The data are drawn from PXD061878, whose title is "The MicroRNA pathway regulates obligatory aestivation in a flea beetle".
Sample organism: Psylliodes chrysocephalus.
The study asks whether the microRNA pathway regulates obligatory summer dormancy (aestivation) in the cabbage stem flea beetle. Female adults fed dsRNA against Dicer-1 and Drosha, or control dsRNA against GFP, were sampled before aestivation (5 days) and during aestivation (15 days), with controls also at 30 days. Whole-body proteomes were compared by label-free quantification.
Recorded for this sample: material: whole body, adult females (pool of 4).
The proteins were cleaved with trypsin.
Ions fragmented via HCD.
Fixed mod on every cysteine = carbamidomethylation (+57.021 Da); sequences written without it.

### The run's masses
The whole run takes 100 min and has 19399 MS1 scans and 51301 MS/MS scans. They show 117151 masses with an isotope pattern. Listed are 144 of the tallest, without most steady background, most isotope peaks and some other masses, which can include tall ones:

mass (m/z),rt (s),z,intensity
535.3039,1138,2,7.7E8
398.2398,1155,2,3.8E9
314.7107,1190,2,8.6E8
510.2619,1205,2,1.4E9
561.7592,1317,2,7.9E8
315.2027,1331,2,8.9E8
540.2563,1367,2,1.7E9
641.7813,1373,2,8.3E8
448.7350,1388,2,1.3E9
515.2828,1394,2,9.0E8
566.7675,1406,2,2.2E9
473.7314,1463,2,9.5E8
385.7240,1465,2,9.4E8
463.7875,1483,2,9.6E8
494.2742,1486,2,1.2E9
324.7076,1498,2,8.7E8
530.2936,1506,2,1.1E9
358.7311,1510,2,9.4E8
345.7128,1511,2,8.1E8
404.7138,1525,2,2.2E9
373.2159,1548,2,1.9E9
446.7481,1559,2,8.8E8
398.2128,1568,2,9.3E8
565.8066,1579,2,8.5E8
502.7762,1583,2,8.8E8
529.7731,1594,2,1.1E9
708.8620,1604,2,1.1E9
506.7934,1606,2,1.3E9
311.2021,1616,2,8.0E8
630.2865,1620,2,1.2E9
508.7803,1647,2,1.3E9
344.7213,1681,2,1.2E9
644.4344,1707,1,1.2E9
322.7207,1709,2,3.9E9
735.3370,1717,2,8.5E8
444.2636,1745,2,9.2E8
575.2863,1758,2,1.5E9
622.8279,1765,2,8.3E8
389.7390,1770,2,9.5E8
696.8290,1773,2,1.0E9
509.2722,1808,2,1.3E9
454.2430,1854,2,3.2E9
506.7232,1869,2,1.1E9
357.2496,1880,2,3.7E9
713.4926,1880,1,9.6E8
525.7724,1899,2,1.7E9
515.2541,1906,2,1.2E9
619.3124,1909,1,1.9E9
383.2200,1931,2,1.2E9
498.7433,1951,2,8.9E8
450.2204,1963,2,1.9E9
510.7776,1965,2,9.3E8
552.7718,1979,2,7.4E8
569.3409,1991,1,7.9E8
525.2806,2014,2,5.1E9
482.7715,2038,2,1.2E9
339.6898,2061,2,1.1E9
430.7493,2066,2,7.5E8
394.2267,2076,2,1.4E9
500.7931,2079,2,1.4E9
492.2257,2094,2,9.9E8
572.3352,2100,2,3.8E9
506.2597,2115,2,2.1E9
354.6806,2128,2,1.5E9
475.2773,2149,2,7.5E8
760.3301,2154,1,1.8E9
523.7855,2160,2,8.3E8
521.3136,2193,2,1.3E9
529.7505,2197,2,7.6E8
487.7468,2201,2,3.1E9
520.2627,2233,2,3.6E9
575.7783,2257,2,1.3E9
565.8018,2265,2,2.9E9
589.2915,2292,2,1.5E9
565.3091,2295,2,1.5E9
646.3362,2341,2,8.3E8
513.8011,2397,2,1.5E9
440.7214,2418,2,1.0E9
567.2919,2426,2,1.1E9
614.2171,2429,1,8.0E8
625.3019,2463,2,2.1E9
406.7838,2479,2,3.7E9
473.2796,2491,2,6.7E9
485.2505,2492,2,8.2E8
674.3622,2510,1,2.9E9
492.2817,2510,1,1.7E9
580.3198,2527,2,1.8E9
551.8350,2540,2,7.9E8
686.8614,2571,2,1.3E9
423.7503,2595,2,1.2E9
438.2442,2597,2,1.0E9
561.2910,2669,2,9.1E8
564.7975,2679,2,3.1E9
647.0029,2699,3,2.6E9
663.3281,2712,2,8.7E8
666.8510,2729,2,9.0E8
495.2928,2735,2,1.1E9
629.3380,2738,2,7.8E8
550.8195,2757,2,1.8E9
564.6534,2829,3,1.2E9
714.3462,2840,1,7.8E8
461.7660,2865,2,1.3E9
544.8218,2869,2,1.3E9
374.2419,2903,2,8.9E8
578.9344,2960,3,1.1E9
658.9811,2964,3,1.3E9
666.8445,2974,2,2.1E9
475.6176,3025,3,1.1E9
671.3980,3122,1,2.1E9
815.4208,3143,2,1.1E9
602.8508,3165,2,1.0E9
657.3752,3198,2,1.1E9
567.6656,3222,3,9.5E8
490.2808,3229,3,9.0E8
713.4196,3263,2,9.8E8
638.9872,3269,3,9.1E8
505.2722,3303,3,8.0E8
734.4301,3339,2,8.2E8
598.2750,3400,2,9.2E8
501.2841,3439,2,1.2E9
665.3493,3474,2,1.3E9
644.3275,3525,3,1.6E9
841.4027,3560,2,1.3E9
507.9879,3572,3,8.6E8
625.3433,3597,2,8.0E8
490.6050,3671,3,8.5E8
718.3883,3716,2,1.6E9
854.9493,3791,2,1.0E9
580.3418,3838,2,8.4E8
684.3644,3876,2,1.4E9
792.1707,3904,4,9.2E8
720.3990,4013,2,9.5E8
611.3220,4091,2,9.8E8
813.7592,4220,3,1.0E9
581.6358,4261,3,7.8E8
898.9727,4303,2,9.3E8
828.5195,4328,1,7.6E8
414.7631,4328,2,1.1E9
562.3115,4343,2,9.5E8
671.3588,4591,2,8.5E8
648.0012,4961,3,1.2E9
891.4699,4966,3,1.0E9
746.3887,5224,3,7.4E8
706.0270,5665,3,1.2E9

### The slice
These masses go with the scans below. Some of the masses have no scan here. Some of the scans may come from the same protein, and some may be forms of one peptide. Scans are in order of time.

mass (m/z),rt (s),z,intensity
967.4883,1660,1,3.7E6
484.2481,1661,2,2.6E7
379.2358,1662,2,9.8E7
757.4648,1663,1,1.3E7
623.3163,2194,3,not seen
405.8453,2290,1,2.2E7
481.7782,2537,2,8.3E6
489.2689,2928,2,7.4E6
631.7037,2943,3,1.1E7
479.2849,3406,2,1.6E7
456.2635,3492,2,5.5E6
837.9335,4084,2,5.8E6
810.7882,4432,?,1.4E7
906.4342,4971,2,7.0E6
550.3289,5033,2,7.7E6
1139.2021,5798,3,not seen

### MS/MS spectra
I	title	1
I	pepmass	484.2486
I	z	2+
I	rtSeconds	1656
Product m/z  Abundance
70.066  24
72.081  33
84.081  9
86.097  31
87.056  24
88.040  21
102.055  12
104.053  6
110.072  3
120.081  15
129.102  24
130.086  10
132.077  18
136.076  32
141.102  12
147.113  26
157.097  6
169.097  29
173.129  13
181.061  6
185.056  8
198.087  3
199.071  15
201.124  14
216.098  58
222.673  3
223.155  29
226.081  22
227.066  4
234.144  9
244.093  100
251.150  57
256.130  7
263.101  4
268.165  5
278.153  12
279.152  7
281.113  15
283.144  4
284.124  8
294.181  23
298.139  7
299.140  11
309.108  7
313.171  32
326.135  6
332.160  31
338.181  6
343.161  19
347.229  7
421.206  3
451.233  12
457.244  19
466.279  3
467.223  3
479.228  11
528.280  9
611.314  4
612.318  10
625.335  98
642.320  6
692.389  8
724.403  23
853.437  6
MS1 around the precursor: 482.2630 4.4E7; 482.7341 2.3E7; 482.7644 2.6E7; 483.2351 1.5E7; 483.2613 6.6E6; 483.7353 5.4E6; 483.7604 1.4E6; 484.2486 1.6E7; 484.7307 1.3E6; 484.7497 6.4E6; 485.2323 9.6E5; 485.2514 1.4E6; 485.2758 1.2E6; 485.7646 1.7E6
Identified fragments:
m/z 70.066: P immonium
m/z 72.081: V immonium
m/z 84.081: K-NH3 immonium
m/z 87.056: a1
m/z 102.055: E immonium
m/z 120.081: F immonium
m/z 129.102: y1-H2O
m/z 130.086: y1-NH3
m/z 136.076: Y immonium
m/z 141.102: int. PA-CO
m/z 147.113: y1
m/z 169.097: int. PA
m/z 216.098: a2
m/z 226.081: b2-H2O
m/z 227.066: b2-NH3
m/z 244.093: b2
m/z 256.130: y4-NH3 2+
m/z 268.165: int. VPA
m/z 294.181: y2
m/z 313.171: y5 2+
m/z 326.135: b3-NH3
m/z 332.160: int. PAY
m/z 343.161: b3
m/z 457.244: y3
m/z 479.228: int. PAYF
m/z 528.280: y4
m/z 625.335: y5
m/z 724.403: y6
ID: NEVPAYFK (prob. 99%)
From: Uncharacterized protein (PSYICH_LOCUS3200, A0A9P0CL25)

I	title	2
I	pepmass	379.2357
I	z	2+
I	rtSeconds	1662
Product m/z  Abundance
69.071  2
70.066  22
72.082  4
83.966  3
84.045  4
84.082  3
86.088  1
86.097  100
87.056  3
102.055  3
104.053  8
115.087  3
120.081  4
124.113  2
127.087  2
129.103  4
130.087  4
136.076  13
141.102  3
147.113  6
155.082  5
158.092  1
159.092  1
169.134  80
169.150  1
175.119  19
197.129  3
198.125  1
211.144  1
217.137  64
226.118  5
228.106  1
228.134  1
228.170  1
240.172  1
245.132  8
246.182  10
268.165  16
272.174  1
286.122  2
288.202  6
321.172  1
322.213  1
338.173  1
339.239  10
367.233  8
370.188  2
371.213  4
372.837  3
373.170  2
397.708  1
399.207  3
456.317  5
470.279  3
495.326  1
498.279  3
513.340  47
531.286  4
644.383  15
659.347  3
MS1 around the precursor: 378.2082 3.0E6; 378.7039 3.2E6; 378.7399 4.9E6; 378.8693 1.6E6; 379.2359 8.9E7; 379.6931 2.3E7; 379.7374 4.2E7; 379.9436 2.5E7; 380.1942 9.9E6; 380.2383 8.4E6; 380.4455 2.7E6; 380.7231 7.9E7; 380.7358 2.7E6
Identified fragments:
m/z 70.066: P immonium
m/z 72.082: V immonium
m/z 84.082: K-NH3 immonium
m/z 86.097: L/I immonium
m/z 104.053: M immonium
m/z 127.087: int. GP-CO
m/z 129.103: y1-H2O
m/z 130.087: y1-NH3
m/z 147.113: y1
m/z 155.082: int. GP
m/z 211.144: int. PL
m/z 217.137: a2
m/z 228.170: y2-H2O
m/z 245.132: b2
m/z 246.182: y2
m/z 268.165: int. GPL
m/z 286.122: int. MGP
m/z 367.233: int. GPLV
m/z 371.213: a4
m/z 399.207: b4
m/z 456.317: y4
m/z 513.340: y5
m/z 644.383: y6
ID: LMGPLVK (prob. 99%)
From: Uncharacterized protein (PSYICH_LOCUS3200, A0A9P0CL25)

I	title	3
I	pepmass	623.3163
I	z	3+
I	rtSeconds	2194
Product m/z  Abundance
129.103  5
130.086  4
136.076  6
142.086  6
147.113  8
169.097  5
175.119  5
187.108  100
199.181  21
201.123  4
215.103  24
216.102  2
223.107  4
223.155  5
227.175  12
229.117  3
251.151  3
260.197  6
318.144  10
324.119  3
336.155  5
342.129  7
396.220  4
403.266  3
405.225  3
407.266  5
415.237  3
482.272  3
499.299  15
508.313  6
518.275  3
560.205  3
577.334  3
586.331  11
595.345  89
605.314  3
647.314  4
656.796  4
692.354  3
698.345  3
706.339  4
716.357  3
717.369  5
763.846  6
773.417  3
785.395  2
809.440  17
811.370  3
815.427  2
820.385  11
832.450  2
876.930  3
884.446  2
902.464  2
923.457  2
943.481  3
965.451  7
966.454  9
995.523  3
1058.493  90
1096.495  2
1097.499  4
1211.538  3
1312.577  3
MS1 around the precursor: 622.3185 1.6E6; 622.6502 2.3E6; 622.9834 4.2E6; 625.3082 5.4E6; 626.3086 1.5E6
Identified fragments:
m/z 129.103: y1-H2O
m/z 130.086: y1-NH3
m/z 147.113: y1
m/z 199.181: a2
m/z 227.175: b2
m/z 403.266: y4
m/z 605.314: y6
m/z 656.796: y13 2+
m/z 692.354: y7
m/z 763.846: y15 2+
m/z 811.370: y16-H2O 2+
m/z 820.385: y16 2+
m/z 876.930: y17 2+
m/z 884.446: b8-NH3
m/z 965.451: y10
m/z 966.454: y10 isotope
m/z 1096.495: y11
m/z 1097.499: y11 isotope
m/z 1211.538: y12
m/z 1312.577: y13
ID: ILLDVTN(deam)MGSESSDAGKK picked at isotope +2 (prob. 90%)
From: Uncharacterized protein (PSYICH_LOCUS3200, A0A9P0CL25)

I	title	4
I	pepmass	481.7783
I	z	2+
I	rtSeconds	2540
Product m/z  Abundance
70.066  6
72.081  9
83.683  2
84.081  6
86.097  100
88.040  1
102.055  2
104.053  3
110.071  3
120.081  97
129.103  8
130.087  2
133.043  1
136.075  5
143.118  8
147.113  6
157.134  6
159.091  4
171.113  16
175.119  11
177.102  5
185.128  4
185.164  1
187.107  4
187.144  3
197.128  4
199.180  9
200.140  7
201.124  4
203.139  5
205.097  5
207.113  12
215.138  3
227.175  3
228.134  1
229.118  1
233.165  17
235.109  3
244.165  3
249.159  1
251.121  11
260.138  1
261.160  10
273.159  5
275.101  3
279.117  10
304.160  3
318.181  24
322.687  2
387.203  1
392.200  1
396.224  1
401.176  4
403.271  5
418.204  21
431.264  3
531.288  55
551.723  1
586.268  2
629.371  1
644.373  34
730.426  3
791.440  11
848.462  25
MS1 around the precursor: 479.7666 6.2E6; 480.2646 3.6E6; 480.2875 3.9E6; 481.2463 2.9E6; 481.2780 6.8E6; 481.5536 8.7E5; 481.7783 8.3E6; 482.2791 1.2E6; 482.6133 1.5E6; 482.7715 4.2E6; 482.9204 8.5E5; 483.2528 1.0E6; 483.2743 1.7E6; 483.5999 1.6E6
Identified fragments:
m/z 86.097: L/I immonium
m/z 102.055: E immonium
m/z 120.081: F immonium
m/z 143.118: a2
m/z 171.113: b2
m/z 175.119: y1
m/z 177.102: int. GF-CO
m/z 199.180: int. LI-CO
m/z 200.140: int. IN-CO
m/z 205.097: int. GF
m/z 227.175: int. LI
m/z 228.134: int. IN
m/z 233.165: int. FL-CO
m/z 261.160: int. FL
m/z 304.160: y2
m/z 318.181: b3
m/z 322.687: y5 2+
m/z 396.224: y6 2+
m/z 401.176: y3-NH3
m/z 403.271: a4
m/z 418.204: y3
m/z 431.264: b4
m/z 531.288: y4
m/z 644.373: y5
m/z 791.440: y6
m/z 848.462: y7
ID: LGFLINER picked at isotope +1 (prob. 99%)
From: Protein BCCIP homolog (PSYICH_LOCUS1488, A0A9P0CMD9)

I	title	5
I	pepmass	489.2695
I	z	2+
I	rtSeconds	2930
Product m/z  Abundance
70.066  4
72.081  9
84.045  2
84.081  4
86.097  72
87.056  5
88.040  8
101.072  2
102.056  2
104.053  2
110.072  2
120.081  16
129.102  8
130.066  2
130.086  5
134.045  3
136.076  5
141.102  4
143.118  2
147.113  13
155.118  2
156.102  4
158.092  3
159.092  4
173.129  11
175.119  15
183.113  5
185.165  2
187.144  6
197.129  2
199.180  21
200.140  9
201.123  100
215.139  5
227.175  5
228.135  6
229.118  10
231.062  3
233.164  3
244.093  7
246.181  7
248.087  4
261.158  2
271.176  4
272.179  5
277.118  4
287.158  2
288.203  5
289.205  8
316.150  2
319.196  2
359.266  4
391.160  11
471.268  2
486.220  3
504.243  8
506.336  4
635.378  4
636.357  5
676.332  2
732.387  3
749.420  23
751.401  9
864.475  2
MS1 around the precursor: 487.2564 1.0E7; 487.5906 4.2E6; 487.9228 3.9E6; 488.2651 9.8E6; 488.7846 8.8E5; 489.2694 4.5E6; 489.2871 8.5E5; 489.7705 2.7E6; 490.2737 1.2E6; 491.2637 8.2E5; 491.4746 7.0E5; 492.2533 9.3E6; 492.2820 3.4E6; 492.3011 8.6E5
Identified fragments:
m/z 72.081: V immonium
m/z 84.045: E-H2O immonium
m/z 84.081: K-NH3 immonium
m/z 86.097: L/I immonium
m/z 87.056: N immonium
m/z 88.040: a1
m/z 102.056: E immonium
m/z 120.081: F immonium
m/z 129.102: y1-H2O
m/z 130.086: y1-NH3
m/z 147.113: y1
m/z 200.140: int. IN-CO
m/z 201.123: a2
m/z 228.135: int. IN
m/z 229.118: b2
m/z 233.164: int. FL-CO
m/z 244.093: int. NE
m/z 246.181: y2
m/z 261.158: int. FL
m/z 277.118: int. EF
m/z 359.266: y3
m/z 391.160: int. NEF
m/z 504.243: int. INEF
m/z 506.336: y4
m/z 635.378: y5
m/z 732.387: y6-NH3
m/z 749.420: y6
ID: DINEFLVK (prob. 99%)
From: 5-oxoprolinase (PSYICH_LOCUS11104, A0A9P0D7I7)

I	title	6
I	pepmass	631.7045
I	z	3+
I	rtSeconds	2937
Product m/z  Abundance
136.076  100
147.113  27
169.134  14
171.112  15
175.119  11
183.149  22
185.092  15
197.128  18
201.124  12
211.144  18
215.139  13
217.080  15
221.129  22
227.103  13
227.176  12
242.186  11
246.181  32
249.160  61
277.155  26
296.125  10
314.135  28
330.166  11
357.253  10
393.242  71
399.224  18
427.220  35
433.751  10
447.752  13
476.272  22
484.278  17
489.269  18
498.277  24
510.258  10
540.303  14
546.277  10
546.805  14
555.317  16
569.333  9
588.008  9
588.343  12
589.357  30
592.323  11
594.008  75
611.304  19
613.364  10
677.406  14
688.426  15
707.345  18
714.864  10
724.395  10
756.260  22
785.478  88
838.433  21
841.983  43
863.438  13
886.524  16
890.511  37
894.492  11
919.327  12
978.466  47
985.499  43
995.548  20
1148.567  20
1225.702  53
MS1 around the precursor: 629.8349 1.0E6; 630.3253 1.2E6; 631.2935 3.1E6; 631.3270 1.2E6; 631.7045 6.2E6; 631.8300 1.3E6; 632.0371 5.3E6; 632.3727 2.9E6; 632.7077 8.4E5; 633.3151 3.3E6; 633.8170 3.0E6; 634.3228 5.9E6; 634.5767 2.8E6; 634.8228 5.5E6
Identified fragments:
m/z 147.113: y1
m/z 183.149: a2
m/z 211.144: b2
m/z 246.181: y2
m/z 296.125: int. PSE-H2O
m/z 314.135: int. PSE
m/z 330.166: int. SEI
m/z 393.242: y7 2+
m/z 399.224: a4
m/z 427.220: b4
m/z 447.752: b8 2+
m/z 476.272: y4
m/z 540.303: b5
m/z 555.317: int. PSEIK
m/z 589.357: y5
m/z 594.008: y16 3+
m/z 677.406: y12 2+
m/z 688.426: y6
m/z 785.478: y7
m/z 841.983: y15 2+
m/z 886.524: y8
m/z 890.511: y16 2+
m/z 894.492: b8
m/z 1225.702: y11
ID: IPSEIKPELTPVITEVK (prob. 99%)
From: Uncharacterized protein (PSYICH_LOCUS3200, A0A9P0CL25)

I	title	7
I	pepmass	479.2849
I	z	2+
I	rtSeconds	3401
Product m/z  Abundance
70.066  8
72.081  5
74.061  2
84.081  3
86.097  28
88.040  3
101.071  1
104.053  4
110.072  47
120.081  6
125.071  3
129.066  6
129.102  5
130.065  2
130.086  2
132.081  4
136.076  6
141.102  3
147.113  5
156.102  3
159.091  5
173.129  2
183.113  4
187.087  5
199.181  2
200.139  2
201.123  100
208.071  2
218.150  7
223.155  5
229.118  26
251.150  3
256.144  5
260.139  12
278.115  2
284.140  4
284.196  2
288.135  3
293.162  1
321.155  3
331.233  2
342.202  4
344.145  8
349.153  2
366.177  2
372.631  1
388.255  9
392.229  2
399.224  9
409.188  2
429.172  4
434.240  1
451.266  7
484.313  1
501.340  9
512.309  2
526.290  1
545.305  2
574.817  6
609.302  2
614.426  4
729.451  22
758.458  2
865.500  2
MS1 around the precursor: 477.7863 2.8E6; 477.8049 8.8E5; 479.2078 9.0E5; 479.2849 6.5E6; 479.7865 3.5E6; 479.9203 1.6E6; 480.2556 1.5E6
Identified fragments:
m/z 84.081: K-NH3 immonium
m/z 86.097: L/I immonium
m/z 88.040: a1
m/z 129.102: y1-H2O
m/z 130.086: y1-NH3
m/z 147.113: y1
m/z 200.139: y2-H2O
m/z 201.123: a2
m/z 218.150: y2
m/z 229.118: b2
m/z 284.196: int. IIG
m/z 331.233: y3
m/z 342.202: int. IDI
m/z 344.145: b3
m/z 388.255: y4
m/z 399.224: int. DIIG
m/z 484.313: y5-NH3
m/z 501.340: y5
m/z 614.426: y6
m/z 729.451: y7
ID: DIDIIGIAK (prob. 99%)
From: Uncharacterized protein (PSYICH_LOCUS3200, A0A9P0CL25)

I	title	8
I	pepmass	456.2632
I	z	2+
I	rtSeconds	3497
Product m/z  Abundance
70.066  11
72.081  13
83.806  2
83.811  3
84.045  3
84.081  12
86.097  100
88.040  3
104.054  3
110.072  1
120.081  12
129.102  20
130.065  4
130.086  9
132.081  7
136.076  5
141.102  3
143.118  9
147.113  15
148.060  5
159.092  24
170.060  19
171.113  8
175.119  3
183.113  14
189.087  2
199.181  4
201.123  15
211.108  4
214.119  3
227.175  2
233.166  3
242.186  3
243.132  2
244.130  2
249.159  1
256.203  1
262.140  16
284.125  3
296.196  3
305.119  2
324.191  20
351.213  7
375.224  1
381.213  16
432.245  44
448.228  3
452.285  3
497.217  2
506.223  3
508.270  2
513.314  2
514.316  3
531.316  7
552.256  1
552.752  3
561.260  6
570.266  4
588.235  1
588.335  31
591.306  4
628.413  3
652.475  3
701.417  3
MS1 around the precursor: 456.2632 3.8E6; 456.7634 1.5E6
Identified fragments:
m/z 72.081: V immonium
m/z 84.045: a1
m/z 84.081: K-NH3 immonium
m/z 86.097: L/I immonium
m/z 88.040: D immonium
m/z 129.102: y1-H2O
m/z 130.086: y1-NH3
m/z 143.118: int. LG-CO
m/z 147.113: y1
m/z 171.113: int. LG
m/z 183.113: a2
m/z 211.108: b2
m/z 214.119: int. GVG
m/z 244.130: y2-H2O
m/z 262.140: y2
m/z 296.196: a3
m/z 324.191: b3
m/z 351.213: y7 2+
m/z 375.224: y3
m/z 381.213: b4
m/z 432.245: y4
m/z 531.316: y5
m/z 588.335: y6
m/z 701.417: y7
ID: (pyro)-QVLGVGLDK (prob. 99%)
From: Uncharacterized protein (PSYICH_LOCUS3200, A0A9P0CL25)

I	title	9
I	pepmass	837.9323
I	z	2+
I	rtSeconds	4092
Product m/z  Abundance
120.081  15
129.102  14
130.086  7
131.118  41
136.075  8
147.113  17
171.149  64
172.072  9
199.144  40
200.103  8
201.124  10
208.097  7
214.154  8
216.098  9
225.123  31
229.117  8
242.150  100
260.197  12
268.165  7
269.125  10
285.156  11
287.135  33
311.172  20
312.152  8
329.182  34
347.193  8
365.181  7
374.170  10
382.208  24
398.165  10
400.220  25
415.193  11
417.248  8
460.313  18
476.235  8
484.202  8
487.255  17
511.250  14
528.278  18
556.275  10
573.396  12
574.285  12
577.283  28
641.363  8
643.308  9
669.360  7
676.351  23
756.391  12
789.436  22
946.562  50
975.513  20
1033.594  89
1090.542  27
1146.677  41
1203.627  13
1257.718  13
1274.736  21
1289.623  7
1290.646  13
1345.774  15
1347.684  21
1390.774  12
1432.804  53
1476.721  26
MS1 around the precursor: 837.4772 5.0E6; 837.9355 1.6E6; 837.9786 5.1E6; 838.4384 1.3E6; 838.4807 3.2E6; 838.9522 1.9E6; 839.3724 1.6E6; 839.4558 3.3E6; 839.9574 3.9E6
Identified fragments:
m/z 129.102: y1-H2O
m/z 130.086: y1-NH3
m/z 147.113: y1
m/z 171.149: a2
m/z 199.144: b2
m/z 329.182: y3-H2O
m/z 347.193: y3
m/z 476.235: y4
m/z 577.283: y5
m/z 676.351: y6
m/z 789.436: y7
m/z 975.513: y8
m/z 1090.542: y9
m/z 1203.627: y10
m/z 1347.684: y12
m/z 1476.721: y13
ID: VVEGSLDWLVTEAEK (prob. 99%)
From: Uncharacterized protein (PSYICH_LOCUS3200, A0A9P0CL25)
Further peaks fit a co-eluting peptide: LQSAQISPFELSIIK, charge 2, m/z 837.48; its peaks: b2 242.150, y2 260.197, b4 400.220, y4 460.313, b5 528.278, y5 573.396, b6 641.363, y8 946.562, y9 1033.594, y10 1146.677, y11 1274.736, y12 1345.774, y13 1432.804

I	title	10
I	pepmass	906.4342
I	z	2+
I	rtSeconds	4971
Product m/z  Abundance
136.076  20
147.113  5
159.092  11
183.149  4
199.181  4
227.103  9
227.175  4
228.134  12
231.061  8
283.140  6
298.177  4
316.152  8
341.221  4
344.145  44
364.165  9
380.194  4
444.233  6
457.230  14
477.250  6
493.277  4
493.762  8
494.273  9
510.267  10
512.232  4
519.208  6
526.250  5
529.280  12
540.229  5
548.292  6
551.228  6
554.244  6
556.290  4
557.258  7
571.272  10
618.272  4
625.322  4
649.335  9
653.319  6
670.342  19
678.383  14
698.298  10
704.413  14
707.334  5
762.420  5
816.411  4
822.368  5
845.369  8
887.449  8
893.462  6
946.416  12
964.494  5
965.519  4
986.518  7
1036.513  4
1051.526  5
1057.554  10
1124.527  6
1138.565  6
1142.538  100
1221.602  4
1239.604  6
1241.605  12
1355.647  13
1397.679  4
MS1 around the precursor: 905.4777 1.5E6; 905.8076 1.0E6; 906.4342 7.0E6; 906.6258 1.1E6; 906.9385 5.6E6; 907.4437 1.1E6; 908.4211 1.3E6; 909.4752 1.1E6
Identified fragments:
m/z 147.113: y1
m/z 199.181: int. IL-CO
m/z 227.175: int. IL
m/z 228.134: int. LN
m/z 231.061: b2
m/z 298.177: int. PVT
m/z 316.152: a3
m/z 341.221: int. ILN
m/z 344.145: b3
m/z 457.230: b4
m/z 551.228: y5
m/z 554.244: b5-NH3
m/z 571.272: b5
m/z 653.319: b6-NH3
m/z 670.342: b6
m/z 698.298: y6
m/z 845.369: y7
m/z 946.416: y8
m/z 1124.527: y10-H2O
m/z 1142.538: y10
m/z 1241.605: y11
m/z 1355.647: y12
ID: DDILNVPVTFFDDSSK (prob. 90%)
From: Uncharacterized protein (PSYICH_LOCUS3200, A0A9P0CL25)

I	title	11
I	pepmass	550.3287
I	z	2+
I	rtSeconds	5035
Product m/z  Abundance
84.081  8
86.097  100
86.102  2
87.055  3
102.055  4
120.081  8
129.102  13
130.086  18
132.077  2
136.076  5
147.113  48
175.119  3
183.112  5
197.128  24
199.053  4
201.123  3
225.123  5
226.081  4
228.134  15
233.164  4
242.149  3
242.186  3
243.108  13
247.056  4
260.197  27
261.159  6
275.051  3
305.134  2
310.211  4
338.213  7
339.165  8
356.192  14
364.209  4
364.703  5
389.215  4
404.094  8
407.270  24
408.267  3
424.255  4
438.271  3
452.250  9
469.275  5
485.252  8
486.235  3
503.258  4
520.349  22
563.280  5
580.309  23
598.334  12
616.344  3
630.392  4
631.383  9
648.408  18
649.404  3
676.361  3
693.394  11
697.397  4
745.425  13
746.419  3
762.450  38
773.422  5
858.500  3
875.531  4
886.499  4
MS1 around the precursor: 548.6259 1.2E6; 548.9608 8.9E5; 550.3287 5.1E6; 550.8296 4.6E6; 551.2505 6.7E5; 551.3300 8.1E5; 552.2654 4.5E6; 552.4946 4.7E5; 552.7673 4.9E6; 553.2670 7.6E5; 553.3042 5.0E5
Identified fragments:
m/z 84.081: K-NH3 immonium
m/z 86.097: L/I immonium
m/z 87.055: N immonium
m/z 120.081: F immonium
m/z 129.102: y1-H2O
m/z 130.086: y1-NH3
m/z 147.113: y1
m/z 197.128: a2
m/z 225.123: b2
m/z 228.134: int. LN
m/z 233.164: int. LF-CO
m/z 242.149: int. QL
m/z 242.186: y2-H2O
m/z 243.108: int. NQ
m/z 260.197: y2
m/z 261.159: int. LF
m/z 310.211: a3
m/z 356.192: int. LNQ
m/z 389.215: int. QLF
m/z 424.255: a4
m/z 438.271: y7 2+
m/z 452.250: b4
m/z 469.275: int. LLNQ
m/z 503.258: int. NQLF
m/z 520.349: y4
m/z 563.280: b5-NH3
m/z 580.309: b5
m/z 631.383: y5-NH3
m/z 648.408: y5
m/z 676.361: b6-NH3
m/z 693.394: b6
m/z 745.425: y6-NH3
m/z 762.450: y6
m/z 858.500: y7-NH3
m/z 875.531: y7
ID: (pyro)-QLLNQLFLK (prob. 99%)
From: Protein BCCIP homolog (PSYICH_LOCUS1488, A0A9P0CMD9)

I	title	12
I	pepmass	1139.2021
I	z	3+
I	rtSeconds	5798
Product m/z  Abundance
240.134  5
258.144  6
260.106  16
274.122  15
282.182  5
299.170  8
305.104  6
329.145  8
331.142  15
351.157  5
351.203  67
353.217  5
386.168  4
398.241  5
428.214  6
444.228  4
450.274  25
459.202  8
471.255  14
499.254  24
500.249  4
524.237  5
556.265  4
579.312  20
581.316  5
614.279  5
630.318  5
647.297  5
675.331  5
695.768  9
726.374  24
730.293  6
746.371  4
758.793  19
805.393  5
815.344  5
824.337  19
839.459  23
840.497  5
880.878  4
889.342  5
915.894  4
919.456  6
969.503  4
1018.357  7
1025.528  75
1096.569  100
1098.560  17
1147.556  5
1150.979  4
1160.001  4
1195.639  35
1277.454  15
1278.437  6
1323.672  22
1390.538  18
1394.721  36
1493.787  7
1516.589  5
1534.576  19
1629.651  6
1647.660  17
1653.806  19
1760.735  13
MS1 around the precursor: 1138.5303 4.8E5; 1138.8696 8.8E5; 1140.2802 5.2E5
Identified fragments:
m/z 240.134: int. LSG-H2O
m/z 258.144: int. LSG
m/z 260.106: int. CV
m/z 274.122: int. LC
m/z 299.170: int. VAQ
m/z 329.145: b4
m/z 331.142: int. CVA
m/z 351.203: y3
m/z 386.168: b5
m/z 398.241: int. VAQV
m/z 444.228: int. GLLC
m/z 450.274: y4
m/z 459.202: int. CVAQ
m/z 471.255: a6
m/z 499.254: b6
m/z 579.312: y5
m/z 614.279: b7
m/z 726.374: y6
m/z 839.459: y7
m/z 889.342: b9
m/z 1025.528: y9
m/z 1096.569: y10
m/z 1195.639: y11
m/z 1277.454: b13
m/z 1323.672: y12
m/z 1390.538: b14
m/z 1394.721: y13
m/z 1493.787: y14
m/z 1516.589: b16-H2O
m/z 1534.576: b16
m/z 1629.651: b17-H2O
m/z 1647.660: b17
m/z 1653.806: y15
m/z 1760.735: b18
ID: AAADGIDDCEGSDLSGLLCVAQVAGELFEVFGK picked at isotope +2 (prob. 99%)
From: Uncharacterized protein (PSYICH_LOCUS3200, A0A9P0CL25)

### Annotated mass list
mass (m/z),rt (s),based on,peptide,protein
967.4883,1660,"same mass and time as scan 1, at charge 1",NEVPAYFK,Uncharacterized protein (A0A9P0CL25)
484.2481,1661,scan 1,NEVPAYFK,Uncharacterized protein (A0A9P0CL25)
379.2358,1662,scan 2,LMGPLVK,Uncharacterized protein (A0A9P0CL25)
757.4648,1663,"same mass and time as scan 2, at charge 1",LMGPLVK,Uncharacterized protein (A0A9P0CL25)
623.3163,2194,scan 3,ILLDVTN(deam)MGSESSDAGKK picked at isotope +2,Uncharacterized protein (A0A9P0CL25)
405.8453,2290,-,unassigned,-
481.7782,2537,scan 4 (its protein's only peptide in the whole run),LGFLINER picked at isotope +1,Protein BCCIP homolog (A0A9P0CMD9) (rests on one peptide)
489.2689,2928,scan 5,DINEFLVK,5-oxoprolinase (A0A9P0D7I7)
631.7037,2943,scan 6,IPSEIKPELTPVITEVK,Uncharacterized protein (A0A9P0CL25)
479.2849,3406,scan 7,DIDIIGIAK,Uncharacterized protein (A0A9P0CL25)
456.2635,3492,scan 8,(pyro)-QVLGVGLDK,Uncharacterized protein (A0A9P0CL25)
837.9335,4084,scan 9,VVEGSLDWLVTEAEK,Uncharacterized protein (A0A9P0CL25)
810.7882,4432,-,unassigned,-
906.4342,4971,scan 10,DDILNVPVTFFDDSSK,Uncharacterized protein (A0A9P0CL25)
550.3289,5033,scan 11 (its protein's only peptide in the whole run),(pyro)-QLLNQLFLK,Protein BCCIP homolog (A0A9P0CMD9) (rests on one peptide)
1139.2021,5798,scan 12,AAADGIDDCEGSDLSGLLCVAQVAGELFEVFGK picked at isotope +2,Uncharacterized protein (A0A9P0CL25)

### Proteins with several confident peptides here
- Scans 1, 2, 3, 6, 7, 8, 9, 10 and 12: 9 peptides of Uncharacterized protein (PSYICH_LOCUS3200, A0A9P0CL25). These scans cover residues 32-40, 45-59, 82-108, 118-133, 145-151, 162-211 and 223-230 of its 245 residues.
- Scans 4 and 11: 2 peptides of Protein BCCIP homolog (PSYICH_LOCUS1488, A0A9P0CMD9). These scans cover residues 54-62 and 156-163 of its 281 residues.